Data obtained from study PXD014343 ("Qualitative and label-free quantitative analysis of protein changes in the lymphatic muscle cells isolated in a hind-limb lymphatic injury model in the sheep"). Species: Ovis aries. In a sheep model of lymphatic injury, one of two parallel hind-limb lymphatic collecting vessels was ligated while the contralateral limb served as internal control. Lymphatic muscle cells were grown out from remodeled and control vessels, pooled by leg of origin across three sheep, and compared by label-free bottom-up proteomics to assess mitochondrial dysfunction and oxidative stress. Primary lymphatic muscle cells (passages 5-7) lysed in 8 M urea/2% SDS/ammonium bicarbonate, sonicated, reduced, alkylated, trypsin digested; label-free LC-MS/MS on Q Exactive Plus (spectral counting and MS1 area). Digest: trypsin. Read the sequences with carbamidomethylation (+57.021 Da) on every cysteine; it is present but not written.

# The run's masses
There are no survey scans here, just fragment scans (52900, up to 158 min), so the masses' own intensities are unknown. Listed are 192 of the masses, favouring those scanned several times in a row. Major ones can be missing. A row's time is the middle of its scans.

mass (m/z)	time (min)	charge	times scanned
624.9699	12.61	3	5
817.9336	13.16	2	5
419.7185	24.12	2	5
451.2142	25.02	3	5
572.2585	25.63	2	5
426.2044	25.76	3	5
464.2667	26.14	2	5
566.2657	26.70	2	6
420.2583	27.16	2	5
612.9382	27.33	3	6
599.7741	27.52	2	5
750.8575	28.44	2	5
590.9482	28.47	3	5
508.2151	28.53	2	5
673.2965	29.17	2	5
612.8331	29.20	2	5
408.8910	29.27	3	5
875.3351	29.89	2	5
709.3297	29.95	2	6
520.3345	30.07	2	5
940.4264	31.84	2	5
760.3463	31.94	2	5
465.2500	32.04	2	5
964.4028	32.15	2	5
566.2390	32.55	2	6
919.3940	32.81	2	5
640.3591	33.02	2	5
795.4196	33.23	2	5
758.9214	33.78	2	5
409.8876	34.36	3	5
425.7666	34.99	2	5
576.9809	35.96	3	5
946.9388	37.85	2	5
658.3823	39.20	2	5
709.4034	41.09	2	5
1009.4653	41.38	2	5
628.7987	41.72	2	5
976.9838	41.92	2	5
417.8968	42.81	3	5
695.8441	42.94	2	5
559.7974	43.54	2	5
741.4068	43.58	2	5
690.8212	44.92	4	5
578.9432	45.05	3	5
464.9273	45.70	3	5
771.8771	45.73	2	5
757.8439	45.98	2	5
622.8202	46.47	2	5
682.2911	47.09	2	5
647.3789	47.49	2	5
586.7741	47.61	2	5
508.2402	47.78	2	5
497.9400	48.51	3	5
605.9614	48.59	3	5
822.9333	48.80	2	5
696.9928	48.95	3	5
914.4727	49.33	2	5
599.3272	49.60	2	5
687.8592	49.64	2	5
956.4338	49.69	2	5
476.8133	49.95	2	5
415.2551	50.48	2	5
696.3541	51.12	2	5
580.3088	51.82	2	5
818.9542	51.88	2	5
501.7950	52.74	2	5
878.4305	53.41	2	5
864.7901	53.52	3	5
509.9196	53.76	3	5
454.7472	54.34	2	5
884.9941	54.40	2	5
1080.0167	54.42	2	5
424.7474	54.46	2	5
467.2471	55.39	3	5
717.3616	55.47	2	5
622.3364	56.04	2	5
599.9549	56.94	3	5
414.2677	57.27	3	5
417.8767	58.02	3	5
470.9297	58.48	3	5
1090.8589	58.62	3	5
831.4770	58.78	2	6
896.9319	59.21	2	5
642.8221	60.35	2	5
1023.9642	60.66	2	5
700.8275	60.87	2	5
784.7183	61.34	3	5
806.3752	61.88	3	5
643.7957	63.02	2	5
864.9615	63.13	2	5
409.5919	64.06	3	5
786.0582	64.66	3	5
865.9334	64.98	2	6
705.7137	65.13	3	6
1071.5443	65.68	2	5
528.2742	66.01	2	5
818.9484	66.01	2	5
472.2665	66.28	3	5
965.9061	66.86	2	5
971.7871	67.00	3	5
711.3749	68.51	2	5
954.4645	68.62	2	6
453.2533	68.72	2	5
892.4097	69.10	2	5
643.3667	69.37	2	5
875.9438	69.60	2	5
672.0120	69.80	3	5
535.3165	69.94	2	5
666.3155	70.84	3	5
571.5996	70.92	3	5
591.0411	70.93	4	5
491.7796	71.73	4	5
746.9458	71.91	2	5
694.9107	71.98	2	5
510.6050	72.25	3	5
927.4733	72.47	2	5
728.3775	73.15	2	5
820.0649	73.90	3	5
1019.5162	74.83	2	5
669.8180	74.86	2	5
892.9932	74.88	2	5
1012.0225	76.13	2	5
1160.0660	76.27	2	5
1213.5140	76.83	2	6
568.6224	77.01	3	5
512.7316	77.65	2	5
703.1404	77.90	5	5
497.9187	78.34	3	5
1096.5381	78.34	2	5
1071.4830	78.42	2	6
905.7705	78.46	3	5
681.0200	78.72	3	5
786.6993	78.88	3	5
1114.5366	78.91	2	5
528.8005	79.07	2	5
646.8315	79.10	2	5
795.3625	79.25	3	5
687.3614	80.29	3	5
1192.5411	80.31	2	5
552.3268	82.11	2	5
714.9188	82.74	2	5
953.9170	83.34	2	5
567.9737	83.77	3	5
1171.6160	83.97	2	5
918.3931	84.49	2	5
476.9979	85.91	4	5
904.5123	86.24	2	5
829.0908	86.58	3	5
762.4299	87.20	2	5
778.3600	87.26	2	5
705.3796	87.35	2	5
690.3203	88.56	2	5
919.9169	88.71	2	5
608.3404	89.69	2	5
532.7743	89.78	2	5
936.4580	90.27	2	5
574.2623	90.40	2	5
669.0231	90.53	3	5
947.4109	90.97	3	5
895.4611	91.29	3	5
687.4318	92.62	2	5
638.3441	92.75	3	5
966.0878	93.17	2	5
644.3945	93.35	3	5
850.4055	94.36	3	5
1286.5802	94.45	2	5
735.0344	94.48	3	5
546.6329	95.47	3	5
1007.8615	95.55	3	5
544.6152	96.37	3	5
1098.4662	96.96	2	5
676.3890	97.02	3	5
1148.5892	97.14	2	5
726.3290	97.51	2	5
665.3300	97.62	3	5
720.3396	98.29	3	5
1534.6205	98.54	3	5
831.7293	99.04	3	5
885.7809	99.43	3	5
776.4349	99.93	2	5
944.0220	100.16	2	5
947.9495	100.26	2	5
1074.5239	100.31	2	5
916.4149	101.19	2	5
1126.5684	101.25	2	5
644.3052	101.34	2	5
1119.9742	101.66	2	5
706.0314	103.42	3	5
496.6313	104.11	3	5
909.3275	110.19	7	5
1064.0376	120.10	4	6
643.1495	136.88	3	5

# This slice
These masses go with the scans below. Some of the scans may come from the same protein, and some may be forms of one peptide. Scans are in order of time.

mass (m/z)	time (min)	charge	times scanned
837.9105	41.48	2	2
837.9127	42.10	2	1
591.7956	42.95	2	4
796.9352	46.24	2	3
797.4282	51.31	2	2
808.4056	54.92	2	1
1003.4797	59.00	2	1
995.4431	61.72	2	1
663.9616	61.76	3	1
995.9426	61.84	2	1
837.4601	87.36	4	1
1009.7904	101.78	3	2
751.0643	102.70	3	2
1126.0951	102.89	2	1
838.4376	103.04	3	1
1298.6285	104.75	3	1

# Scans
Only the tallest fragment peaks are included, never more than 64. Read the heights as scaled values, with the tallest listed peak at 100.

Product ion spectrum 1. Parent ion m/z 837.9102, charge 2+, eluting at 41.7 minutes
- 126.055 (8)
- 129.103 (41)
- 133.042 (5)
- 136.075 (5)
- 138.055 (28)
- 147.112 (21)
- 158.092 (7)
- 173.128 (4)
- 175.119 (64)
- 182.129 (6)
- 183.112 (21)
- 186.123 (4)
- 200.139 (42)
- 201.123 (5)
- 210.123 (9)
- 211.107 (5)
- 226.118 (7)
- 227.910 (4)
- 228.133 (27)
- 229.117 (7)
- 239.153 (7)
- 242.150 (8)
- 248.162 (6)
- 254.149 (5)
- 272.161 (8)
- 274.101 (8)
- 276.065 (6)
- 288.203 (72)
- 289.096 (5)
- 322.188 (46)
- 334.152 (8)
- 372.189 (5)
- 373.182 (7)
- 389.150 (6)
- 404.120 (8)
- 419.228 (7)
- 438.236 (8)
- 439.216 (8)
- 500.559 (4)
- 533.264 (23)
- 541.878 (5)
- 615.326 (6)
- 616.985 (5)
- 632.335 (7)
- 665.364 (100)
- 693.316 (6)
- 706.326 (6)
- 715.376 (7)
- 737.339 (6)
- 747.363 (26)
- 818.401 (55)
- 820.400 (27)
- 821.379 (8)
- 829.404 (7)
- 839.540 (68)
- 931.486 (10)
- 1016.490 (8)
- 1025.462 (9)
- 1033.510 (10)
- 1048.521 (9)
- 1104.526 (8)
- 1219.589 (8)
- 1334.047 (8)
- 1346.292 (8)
Fragment ions:
  147.112 y1
  419.228 y4
  533.264 y5
  632.335 y6
  747.363 y7
  818.401 y8
  931.486 y9
  1219.589 y11
  228.133 b2
  129.103 y1-18
  186.123 y2-18
  210.123 b2-18
  211.107 b2-17
  438.236 b4-18
  439.216 b4-17
  1025.462 b9-18
  200.139 a2
  829.404 prec-17^2
  389.150 internal IDC
  133.042 imm. C(cam)
Peptide: QVIDCQLADVNNTGK
Conf.: 99%

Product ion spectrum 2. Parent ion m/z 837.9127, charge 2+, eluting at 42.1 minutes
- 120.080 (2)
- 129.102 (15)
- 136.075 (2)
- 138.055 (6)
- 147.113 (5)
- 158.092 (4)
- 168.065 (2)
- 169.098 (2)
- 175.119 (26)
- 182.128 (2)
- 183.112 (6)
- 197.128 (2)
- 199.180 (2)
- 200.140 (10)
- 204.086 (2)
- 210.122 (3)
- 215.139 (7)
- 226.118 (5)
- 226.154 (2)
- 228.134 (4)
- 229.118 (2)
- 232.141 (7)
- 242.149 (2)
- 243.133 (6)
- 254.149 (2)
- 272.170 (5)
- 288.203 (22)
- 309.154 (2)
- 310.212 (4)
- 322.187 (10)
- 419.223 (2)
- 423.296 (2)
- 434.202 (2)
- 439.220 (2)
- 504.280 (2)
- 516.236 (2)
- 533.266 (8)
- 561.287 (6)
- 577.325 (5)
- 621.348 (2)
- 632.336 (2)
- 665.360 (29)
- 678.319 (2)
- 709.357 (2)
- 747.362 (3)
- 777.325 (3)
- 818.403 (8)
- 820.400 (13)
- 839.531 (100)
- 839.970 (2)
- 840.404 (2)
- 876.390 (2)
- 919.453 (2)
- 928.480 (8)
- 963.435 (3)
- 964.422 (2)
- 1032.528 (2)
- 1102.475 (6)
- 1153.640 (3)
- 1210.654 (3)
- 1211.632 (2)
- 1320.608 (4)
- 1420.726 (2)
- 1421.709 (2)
The same precursor as scan 1 and at about the same time. Recurring here: scan 1's b2, y1, y4, y5, y6, y7 and y8.
Fragment ions:
  147.113 y1
  419.223 y4
  533.266 y5
  632.336 y6
  747.362 y7
  818.403 y8
  228.134 b2
  129.102 y1-18
  516.236 y5-17
  210.122 b2-18
  439.220 b4-17
  200.140 a2
Peptide: QVIDCQLADVNNTGK
Conf.: 90%

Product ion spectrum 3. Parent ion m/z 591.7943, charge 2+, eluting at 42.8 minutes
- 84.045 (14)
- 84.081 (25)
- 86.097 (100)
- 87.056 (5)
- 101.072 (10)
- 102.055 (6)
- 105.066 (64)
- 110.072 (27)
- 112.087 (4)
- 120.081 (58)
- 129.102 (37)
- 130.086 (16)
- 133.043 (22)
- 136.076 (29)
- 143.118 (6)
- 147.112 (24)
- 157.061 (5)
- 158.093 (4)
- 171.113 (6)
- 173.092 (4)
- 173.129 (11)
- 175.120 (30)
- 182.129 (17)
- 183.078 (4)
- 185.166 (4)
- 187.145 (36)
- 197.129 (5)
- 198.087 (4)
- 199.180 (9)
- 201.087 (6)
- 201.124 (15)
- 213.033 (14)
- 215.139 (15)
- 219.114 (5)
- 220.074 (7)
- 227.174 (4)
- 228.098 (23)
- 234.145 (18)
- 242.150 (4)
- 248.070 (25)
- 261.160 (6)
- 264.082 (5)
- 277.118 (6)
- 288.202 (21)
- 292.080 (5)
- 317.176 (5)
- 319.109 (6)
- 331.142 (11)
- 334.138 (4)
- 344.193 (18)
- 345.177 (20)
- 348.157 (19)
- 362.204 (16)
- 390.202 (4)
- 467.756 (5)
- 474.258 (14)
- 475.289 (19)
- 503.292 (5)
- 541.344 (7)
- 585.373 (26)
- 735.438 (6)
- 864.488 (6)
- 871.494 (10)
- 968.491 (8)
Fragment ions:
  147.112 y1
  234.145 y2
  362.204 y3
  475.289 y4
  735.438 y6
  864.488 y7
  248.070 b2
  319.109 b3
  129.102 y1-18
  130.086 y1-17
  344.193 y3-18
  345.177 y3-17
  220.074 a2
  348.157 internal AEF
  390.202 internal EFL
  84.045 imm. E-18
  84.081 imm. K-17
  86.097 imm. L/I
  101.072 imm. Q
  102.055 imm. E
  120.081 imm. F
  133.043 imm. C(cam)
Peptide: SCAEFLIQSK
Conf.: 99%

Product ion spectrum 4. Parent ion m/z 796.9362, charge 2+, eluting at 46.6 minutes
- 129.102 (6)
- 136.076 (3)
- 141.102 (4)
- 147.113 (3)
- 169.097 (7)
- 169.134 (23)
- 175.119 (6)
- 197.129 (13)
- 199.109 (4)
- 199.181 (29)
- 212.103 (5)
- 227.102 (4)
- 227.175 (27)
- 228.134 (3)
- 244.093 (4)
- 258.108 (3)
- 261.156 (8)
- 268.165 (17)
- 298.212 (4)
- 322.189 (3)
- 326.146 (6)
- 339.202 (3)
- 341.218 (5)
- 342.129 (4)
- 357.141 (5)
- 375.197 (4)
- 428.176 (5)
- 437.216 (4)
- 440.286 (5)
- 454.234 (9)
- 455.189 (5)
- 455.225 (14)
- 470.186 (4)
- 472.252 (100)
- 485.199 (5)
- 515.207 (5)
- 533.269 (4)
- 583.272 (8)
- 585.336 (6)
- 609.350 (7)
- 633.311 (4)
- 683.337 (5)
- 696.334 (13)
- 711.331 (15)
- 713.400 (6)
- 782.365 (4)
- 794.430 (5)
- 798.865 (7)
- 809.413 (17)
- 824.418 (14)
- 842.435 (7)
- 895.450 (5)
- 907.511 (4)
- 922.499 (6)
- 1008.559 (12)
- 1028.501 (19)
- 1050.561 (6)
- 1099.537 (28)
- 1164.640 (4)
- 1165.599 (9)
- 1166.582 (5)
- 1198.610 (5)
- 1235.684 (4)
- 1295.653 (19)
Fragment ions:
  147.113 y1
  261.156 y2
  375.197 y3
  472.252 y4
  585.336 y5
  713.400 y7
  842.435 y8
  1028.501 y10
  1099.537 y11
  1198.610 y12
  1295.653 y13
  227.175 b2
  298.212 b3
  129.102 y1-18
  455.225 y4-17
  824.418 y8-18
  199.181 a2
  141.102 internal AP-28
  169.097 internal AP
  169.134 internal PV-28
  197.129 internal PV
  212.103 internal PN
  228.134 internal VAG
  258.108 internal AGE
  268.165 internal APV
  326.146 internal PNN
  339.202 internal APVA
  583.272 internal PVAGEE
Peptide: LIAPVAGEEGAIPNNK
Conf.: 99%

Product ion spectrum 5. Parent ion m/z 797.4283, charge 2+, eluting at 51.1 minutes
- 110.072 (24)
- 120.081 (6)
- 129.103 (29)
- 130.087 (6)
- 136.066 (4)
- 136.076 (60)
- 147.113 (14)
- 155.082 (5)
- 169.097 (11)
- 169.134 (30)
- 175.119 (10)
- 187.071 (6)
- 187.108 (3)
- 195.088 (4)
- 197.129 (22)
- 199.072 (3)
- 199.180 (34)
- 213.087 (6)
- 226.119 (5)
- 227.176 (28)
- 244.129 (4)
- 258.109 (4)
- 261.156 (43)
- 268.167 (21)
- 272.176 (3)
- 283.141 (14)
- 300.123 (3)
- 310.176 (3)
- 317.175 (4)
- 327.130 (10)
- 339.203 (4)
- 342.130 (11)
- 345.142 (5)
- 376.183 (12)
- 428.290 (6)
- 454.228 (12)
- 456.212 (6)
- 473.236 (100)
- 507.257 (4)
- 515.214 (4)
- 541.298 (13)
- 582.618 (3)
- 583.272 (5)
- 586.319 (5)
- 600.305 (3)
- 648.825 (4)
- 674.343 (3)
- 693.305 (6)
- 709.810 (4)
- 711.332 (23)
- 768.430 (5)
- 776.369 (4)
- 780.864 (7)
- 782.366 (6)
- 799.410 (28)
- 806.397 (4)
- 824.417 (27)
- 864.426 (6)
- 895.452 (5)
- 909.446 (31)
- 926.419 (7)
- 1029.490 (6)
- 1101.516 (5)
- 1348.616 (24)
Compared with scan 4, this peptide measures about 0.98 Da heavier. Recurring here: scan 4's b2, y1 and y2. Shifted by that mass: that scan's y3 to 376.183, y4 to 473.236, y5 to 586.319, y10 to 1029.490.
Fragment ions:
  147.113 y1
  261.156 y2
  376.183 y3
  473.236 y4
  586.319 y5
  1029.490 y10
  600.305 y12^2
  648.825 y13^2
  227.176 b2
  129.103 y1-18
  130.087 y1-17
  244.129 y2-17
  456.212 y4-17
  199.180 a2
  258.109 internal AGE
  268.167 internal APV
  327.130 internal PN[Deamidated]N
  339.203 internal APVA
  454.228 internal PVAGE
  583.272 internal PVAGEE
Peptide: LIAPVAGEEGAIPN[Deamidated]NK
Conf.: 90%
Other candidates: LIAPVAGEEGAIPNN[Deamidated]K (10%)
The doubt is over which residue is modified.

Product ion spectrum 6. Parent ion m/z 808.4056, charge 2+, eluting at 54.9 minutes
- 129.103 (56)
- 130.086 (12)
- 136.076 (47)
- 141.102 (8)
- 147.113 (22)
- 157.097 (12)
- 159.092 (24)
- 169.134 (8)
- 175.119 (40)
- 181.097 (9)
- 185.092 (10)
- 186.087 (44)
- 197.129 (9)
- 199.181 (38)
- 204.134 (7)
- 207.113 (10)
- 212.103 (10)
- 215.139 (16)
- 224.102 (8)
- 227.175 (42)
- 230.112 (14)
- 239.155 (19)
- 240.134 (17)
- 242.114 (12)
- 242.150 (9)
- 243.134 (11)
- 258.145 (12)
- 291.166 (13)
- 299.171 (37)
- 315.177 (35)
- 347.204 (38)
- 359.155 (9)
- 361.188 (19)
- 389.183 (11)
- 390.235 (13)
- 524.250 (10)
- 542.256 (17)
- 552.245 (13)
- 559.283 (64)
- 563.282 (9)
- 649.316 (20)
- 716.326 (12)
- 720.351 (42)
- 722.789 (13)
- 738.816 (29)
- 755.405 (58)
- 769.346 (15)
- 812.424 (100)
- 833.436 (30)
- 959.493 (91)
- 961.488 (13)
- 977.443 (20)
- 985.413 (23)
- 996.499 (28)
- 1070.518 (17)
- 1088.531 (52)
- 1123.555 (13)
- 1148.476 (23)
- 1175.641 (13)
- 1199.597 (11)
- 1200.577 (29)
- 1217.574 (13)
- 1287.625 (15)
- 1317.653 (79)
Fragment ions:
  175.119 y1
  347.204 y3
  559.283 y5
  755.405 y7
  812.424 y8
  959.493 y9
  1088.531 y10
  1317.653 y12
  186.087 b2
  299.171 b3
  542.256 y5-17
  1070.518 y10-18
  169.134 internal PV-28
  197.129 internal PV
  212.103 internal TQ-18
  215.139 internal IT
  230.112 internal TQ
  359.155 internal TQE
Peptide: NAITQEFGPVPDTAR
Conf.: 99%

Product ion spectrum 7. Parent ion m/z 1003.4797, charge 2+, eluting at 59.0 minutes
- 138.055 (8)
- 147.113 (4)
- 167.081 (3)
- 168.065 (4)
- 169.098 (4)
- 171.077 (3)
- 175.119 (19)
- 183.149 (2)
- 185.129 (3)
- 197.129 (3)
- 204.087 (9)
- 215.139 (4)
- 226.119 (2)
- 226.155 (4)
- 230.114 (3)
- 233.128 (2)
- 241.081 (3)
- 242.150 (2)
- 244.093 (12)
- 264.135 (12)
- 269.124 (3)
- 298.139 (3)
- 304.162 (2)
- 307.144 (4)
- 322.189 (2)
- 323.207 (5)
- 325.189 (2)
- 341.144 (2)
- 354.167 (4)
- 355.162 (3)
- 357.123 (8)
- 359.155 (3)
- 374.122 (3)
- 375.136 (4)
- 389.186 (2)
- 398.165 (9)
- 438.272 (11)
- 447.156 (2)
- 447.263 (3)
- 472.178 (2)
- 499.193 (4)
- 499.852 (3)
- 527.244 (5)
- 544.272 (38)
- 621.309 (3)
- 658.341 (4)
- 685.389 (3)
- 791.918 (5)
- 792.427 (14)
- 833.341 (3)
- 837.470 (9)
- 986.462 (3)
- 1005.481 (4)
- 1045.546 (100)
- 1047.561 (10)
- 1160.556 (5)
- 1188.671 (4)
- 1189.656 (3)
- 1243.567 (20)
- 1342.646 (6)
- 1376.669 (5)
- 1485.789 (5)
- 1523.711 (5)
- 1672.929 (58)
Fragment ions:
  175.119 y1
  322.189 y2
  1045.546 y8
  1160.556 y9
  244.093 b2
  375.136 b3
  357.123 b3-18
  499.193 b5-18
  341.144 internal DPQ
Peptide: ENMAALQSDPQQQELFR isolated at M+1
Conf.: 30%

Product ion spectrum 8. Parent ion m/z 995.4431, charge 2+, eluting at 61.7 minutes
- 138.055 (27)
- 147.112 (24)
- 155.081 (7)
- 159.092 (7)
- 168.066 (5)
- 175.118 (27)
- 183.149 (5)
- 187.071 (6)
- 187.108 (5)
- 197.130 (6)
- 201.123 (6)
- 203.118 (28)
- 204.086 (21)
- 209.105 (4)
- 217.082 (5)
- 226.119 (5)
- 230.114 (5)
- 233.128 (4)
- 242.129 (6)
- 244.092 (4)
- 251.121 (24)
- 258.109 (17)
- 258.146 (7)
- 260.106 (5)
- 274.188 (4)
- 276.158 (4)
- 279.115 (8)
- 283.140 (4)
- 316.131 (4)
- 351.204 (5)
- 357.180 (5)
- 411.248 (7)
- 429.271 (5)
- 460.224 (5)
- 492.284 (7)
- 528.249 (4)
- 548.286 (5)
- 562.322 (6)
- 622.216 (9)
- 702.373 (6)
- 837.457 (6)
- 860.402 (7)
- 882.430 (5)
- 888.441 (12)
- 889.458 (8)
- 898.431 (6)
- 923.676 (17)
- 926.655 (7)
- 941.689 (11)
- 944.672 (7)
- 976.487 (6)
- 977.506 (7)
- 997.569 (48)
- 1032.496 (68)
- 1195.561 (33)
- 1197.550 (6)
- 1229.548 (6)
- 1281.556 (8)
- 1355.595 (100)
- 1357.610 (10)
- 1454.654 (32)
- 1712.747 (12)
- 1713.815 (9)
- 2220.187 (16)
Fragment ions:
  175.118 y1
  274.188 y2
  411.248 y3
  702.373 y5
  888.441 y6
  1032.496 y8
  1195.561 y9
  1355.595 y10
  1454.654 y11
  279.115 b2
  251.121 a2
  187.071 internal GE
  258.109 internal AGE
  260.106 internal VC
  159.092 imm. W
Peptide: FMAGEVCYGSWYQHVR
Conf.: 99%

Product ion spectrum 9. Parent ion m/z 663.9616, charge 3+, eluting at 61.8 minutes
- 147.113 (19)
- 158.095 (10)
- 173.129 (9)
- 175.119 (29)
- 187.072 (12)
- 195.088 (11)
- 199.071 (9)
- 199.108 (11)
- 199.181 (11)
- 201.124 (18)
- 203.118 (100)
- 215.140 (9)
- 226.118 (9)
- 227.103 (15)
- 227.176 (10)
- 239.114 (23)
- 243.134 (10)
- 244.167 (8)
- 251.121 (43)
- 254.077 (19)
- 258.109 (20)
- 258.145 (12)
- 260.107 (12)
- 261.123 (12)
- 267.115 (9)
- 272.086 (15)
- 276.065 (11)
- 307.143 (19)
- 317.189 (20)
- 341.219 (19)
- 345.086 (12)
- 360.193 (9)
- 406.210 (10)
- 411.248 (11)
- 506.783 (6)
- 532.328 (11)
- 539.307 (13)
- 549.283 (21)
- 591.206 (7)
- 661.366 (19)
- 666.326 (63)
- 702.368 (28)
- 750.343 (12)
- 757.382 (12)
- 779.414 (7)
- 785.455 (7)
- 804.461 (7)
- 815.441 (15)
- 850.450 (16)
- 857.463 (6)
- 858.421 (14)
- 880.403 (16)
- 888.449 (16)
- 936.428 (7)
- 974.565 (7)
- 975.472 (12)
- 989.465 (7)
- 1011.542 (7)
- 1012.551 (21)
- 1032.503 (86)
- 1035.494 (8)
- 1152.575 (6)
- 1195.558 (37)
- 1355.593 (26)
Same neutral mass as scan 8, in a different charge state and at about the same time. Shared peaks include scan 8's y1, y3, y5, y6, y8, y9 and y10.
Fragment ions:
  175.119 y1
  411.248 y3
  539.307 y4
  702.368 y5
  888.449 y6
  975.472 y7
  1032.503 y8
  1195.558 y9
  1355.593 y10
  158.095 y1-17
  251.121 a2
  258.109 internal AGE
  260.107 internal MAG
Peptide: FMAGEVCYGSWYQHVR
Conf.: 99%
Further peaks fit a co-eluting peptide: DCSIALPYVCK, 2+, precursor 663.32. Ions: y1 147.113, b2 276.065, y2 307.143, y3 406.210, y5 666.326, y6 779.414, y7 850.450

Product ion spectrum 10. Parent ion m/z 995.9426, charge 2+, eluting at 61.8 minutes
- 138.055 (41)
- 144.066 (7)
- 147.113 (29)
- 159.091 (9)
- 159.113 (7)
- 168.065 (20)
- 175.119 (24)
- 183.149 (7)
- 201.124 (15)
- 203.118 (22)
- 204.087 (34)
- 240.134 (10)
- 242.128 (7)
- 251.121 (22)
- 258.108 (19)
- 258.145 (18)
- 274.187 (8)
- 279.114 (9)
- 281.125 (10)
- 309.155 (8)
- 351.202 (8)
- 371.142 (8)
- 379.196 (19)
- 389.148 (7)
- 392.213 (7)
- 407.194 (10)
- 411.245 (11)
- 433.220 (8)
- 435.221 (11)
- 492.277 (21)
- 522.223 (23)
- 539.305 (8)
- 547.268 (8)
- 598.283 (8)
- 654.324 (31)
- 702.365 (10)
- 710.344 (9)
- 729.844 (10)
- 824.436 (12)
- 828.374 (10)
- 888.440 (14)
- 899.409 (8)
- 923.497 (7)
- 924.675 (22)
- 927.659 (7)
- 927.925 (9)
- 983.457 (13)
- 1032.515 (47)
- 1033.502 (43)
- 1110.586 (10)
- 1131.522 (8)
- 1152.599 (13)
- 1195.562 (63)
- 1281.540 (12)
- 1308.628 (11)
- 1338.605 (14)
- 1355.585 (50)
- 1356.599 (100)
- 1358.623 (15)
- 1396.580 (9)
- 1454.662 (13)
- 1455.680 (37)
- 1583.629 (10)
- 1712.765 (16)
Fragment ions:
  175.119 y1
  274.187 y2
  411.245 y3
  539.305 y4
  702.365 y5
  888.440 y6
  1195.562 y9
  598.283 y9^2
  1355.585 y10
  1454.662 y11
  279.114 b2
  251.121 a2
  258.108 internal AGE
  389.148 internal EVC
  159.091 imm. W
  1356.599 y10 iso1
Peptide: FMAGEVCYGSWYQHVR isolated at M+1
Conf.: 99%

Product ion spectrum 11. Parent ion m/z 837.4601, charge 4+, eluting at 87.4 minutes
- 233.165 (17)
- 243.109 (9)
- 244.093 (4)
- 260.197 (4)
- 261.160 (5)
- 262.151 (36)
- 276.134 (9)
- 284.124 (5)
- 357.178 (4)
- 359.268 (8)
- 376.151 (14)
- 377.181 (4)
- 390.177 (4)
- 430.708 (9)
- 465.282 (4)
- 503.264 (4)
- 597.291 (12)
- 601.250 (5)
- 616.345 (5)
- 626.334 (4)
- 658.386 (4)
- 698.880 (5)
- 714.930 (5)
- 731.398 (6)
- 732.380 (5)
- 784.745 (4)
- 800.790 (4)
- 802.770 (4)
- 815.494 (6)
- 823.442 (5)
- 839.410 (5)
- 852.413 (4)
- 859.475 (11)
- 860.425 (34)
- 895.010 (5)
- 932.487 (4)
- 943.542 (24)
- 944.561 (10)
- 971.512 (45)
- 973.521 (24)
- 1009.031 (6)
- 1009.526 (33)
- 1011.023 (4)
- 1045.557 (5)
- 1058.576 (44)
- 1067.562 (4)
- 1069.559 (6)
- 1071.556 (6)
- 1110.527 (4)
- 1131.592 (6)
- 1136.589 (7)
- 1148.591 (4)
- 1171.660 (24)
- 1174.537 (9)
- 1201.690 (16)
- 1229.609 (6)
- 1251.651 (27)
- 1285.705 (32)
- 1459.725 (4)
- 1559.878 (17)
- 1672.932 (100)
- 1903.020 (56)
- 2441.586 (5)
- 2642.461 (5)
Fragment ions: none
Peptide: unknown

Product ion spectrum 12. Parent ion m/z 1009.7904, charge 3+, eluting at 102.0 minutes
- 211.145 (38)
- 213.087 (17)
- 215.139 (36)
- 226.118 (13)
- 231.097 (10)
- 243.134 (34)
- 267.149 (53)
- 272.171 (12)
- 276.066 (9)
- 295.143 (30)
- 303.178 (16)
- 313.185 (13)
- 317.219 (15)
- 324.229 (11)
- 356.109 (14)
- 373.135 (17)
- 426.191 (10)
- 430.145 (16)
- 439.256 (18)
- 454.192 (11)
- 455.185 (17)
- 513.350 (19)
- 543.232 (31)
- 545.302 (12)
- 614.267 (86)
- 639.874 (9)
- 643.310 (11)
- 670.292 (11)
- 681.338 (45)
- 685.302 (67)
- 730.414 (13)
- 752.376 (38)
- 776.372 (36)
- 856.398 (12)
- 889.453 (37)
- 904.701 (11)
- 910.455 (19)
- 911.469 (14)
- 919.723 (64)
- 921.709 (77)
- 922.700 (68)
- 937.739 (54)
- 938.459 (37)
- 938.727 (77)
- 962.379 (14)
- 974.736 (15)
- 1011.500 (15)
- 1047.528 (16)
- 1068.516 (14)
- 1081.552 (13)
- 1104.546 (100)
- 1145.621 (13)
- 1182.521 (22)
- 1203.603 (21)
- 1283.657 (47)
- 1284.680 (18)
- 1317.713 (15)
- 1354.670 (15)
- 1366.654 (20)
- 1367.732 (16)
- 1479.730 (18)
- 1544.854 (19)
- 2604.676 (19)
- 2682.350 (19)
Fragment ions:
  317.219 y3
  681.338 y6
  752.376 y7
  938.459 y8
  1182.521 y10
  1366.654 y12
  1479.730 y13
  295.143 b2
  267.149 a2
Peptide: FFETCDLDNDKYIALDEWAGCFGIK
Conf.: 90%

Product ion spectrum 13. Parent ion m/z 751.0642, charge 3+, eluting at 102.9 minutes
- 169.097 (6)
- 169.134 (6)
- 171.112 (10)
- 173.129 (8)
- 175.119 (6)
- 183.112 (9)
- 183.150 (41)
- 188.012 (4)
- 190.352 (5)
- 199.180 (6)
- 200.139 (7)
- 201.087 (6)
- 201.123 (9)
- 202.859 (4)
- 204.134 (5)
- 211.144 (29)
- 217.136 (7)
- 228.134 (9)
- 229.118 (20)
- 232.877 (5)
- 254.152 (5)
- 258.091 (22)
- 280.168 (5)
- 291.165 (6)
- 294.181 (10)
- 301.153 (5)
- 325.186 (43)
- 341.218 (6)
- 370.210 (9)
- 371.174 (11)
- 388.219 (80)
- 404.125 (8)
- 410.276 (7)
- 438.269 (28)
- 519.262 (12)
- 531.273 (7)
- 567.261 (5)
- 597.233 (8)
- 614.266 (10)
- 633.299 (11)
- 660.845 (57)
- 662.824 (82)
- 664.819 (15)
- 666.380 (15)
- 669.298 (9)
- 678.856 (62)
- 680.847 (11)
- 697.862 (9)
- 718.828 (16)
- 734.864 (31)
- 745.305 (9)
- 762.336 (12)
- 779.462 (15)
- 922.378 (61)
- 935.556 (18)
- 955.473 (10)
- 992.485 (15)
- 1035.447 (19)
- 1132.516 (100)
Fragment ions:
  204.134 y2
  291.165 y3
  388.219 y4
  519.262 y5
  633.299 y6
  762.336 y7
  922.378 y8
  1035.447 y9
  1132.516 y10
  229.118 b2
  666.380 b6
  779.462 b7
  935.556 b9
  370.210 y4-18
  745.305 y7-17
  201.123 a2
  325.186 internal PIN
  341.218 internal INI
  371.174 internal PLC
  404.125 internal CEN
  438.269 internal LPIN
Peptide: LDLPINIVGLAPLCENMPSGK
Conf.: 99%

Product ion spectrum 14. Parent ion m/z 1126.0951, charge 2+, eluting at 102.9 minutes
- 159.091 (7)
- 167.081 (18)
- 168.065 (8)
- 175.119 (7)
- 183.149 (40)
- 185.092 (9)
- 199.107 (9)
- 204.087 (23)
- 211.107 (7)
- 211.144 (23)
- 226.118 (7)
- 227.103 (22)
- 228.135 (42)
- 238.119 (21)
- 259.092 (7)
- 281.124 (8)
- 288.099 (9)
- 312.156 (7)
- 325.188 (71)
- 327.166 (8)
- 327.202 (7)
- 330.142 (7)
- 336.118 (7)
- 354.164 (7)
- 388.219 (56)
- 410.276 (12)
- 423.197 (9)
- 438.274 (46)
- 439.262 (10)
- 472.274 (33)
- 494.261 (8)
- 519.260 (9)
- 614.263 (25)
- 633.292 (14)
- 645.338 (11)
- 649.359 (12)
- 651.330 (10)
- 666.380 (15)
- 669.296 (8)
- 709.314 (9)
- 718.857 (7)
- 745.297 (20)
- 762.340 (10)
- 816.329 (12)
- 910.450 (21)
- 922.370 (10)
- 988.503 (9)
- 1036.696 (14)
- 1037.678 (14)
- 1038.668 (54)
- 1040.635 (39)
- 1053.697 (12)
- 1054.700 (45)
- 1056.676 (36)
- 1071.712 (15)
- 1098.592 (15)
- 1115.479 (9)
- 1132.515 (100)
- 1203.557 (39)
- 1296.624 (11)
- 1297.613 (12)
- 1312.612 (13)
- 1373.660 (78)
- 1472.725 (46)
Same neutral mass as scan 13, at another charge and at about the same time. Shared peaks include scan 13's b6, y4, y5, y6, y7, y8 and y10.
Fragment ions:
  388.219 y4
  519.260 y5
  633.292 y6
  762.340 y7
  922.370 y8
  1132.515 y10
  1203.557 y11
  1373.660 y13
  1472.725 y14
  439.262 b4
  666.380 b6
  1115.479 y10-17
  211.107 b2-18
  649.359 b6-17
  325.188 internal PIN
  327.202 internal NIV
  438.274 internal LPIN
  614.263 internal PLCEN
  745.297 internal PLCENM
Peptide: LDLPINIVGLAPLCENMPSGK
Conf.: 99%

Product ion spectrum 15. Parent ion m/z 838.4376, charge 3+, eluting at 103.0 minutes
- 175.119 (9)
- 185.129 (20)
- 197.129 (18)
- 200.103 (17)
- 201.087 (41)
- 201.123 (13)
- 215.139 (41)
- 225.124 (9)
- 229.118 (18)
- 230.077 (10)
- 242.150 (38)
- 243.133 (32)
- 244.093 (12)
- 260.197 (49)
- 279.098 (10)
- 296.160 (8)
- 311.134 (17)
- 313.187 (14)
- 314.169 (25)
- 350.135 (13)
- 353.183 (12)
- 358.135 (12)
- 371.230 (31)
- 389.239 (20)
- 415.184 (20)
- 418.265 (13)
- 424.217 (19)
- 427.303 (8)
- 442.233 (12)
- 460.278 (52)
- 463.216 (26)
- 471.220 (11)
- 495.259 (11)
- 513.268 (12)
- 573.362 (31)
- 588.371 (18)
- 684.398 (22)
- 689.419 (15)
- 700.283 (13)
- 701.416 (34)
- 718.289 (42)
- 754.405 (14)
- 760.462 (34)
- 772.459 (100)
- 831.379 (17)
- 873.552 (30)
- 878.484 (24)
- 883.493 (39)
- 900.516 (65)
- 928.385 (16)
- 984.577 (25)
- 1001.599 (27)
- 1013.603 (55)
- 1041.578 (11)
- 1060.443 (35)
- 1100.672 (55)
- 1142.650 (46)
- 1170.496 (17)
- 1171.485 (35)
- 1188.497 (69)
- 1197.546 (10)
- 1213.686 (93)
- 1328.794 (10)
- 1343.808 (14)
Fragment ions:
  175.119 y1
Peptide: LGGLAAAAGTRIMGKEMEAGAQ[Deamidated]RPR
Conf.: 35%
Other candidates: LGGLAAAAGTRIMGKEMEAGAQRPR isolated at M+1 (25%)
The 1 Da shift has two readings: isotope or deamidation.

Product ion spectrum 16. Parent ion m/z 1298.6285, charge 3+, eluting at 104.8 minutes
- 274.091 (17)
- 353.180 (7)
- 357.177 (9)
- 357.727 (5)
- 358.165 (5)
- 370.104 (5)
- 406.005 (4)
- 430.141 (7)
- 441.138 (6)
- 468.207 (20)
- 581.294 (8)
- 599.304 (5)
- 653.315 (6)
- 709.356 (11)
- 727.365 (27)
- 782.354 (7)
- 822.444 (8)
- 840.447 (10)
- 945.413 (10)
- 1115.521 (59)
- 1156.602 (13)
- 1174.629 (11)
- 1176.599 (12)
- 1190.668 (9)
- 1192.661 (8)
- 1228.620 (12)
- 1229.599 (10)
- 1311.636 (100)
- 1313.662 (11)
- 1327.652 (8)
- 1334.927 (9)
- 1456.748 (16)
Fragment ions:
  653.315 y5
  782.354 y6
  945.413 y7
  1115.521 y9
  1228.620 y10
  1327.652 y11
  727.365 b6
  840.447 b7
  353.180 b3-17
  468.207 b4-17
  581.294 b5-17
  709.356 b6-18
  822.444 b7-18
  357.177 internal IQD
  430.141 internal DPCG
Peptide: QIQDLEIPSVEVDPCGDAQAAAEGAVLGLYEYDDLK isolated at M+2
Conf.: 60%

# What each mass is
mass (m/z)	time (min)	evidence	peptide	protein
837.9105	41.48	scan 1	QVIDCQLADVNNTGK	LAP3
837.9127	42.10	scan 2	QVIDCQLADVNNTGK	LAP3
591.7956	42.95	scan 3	SCAEFLIQSK	ATP5PD
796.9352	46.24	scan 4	LIAPVAGEEGAIPNNK	L-lactate dehydrogenase (A0A6P7DY93)
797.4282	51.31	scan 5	LIAPVAGEEGAIPN[Deamidated]NK (site uncertain)	L-lactate dehydrogenase (A0A6P7DY93)
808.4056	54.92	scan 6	NAITQEFGPVPDTAR	ACO2
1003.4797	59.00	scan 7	ENMAALQSDPQQQELFR isolated at M+1 (only a guess)	ACADVL, if the peptide is right
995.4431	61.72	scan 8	FMAGEVCYGSWYQHVR	Uncharacterized protein (A0AC11ELI9)
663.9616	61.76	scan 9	FMAGEVCYGSWYQHVR	Uncharacterized protein (A0AC11ELI9)
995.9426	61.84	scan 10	FMAGEVCYGSWYQHVR isolated at M+1	Uncharacterized protein (A0AC11ELI9)
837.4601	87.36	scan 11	not assigned	-
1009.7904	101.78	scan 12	FFETCDLDNDKYIALDEWAGCFGIK	SPARC
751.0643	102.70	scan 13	LDLPINIVGLAPLCENMPSGK	LAP3
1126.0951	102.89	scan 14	LDLPINIVGLAPLCENMPSGK	LAP3
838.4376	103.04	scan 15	LGGLAAAAGTRIMGKEMEAGAQ[Deamidated]RPR (only a guess)	ACADVL, if the peptide is right
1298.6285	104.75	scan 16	QIQDLEIPSVEVDPCGDAQAAAEGAVLGLYEYDDLK isolated at M+2 (uncertain)	LAP3, if the peptide is right

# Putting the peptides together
- Scans 1, 2, 13 and 14: 2 peptides of Leucine aminopeptidase 3 (LAP3, A0AC11CJX3). These scans cover residues 322-342 and 441-455 of its 519 residues. Scan 16 may belong here too.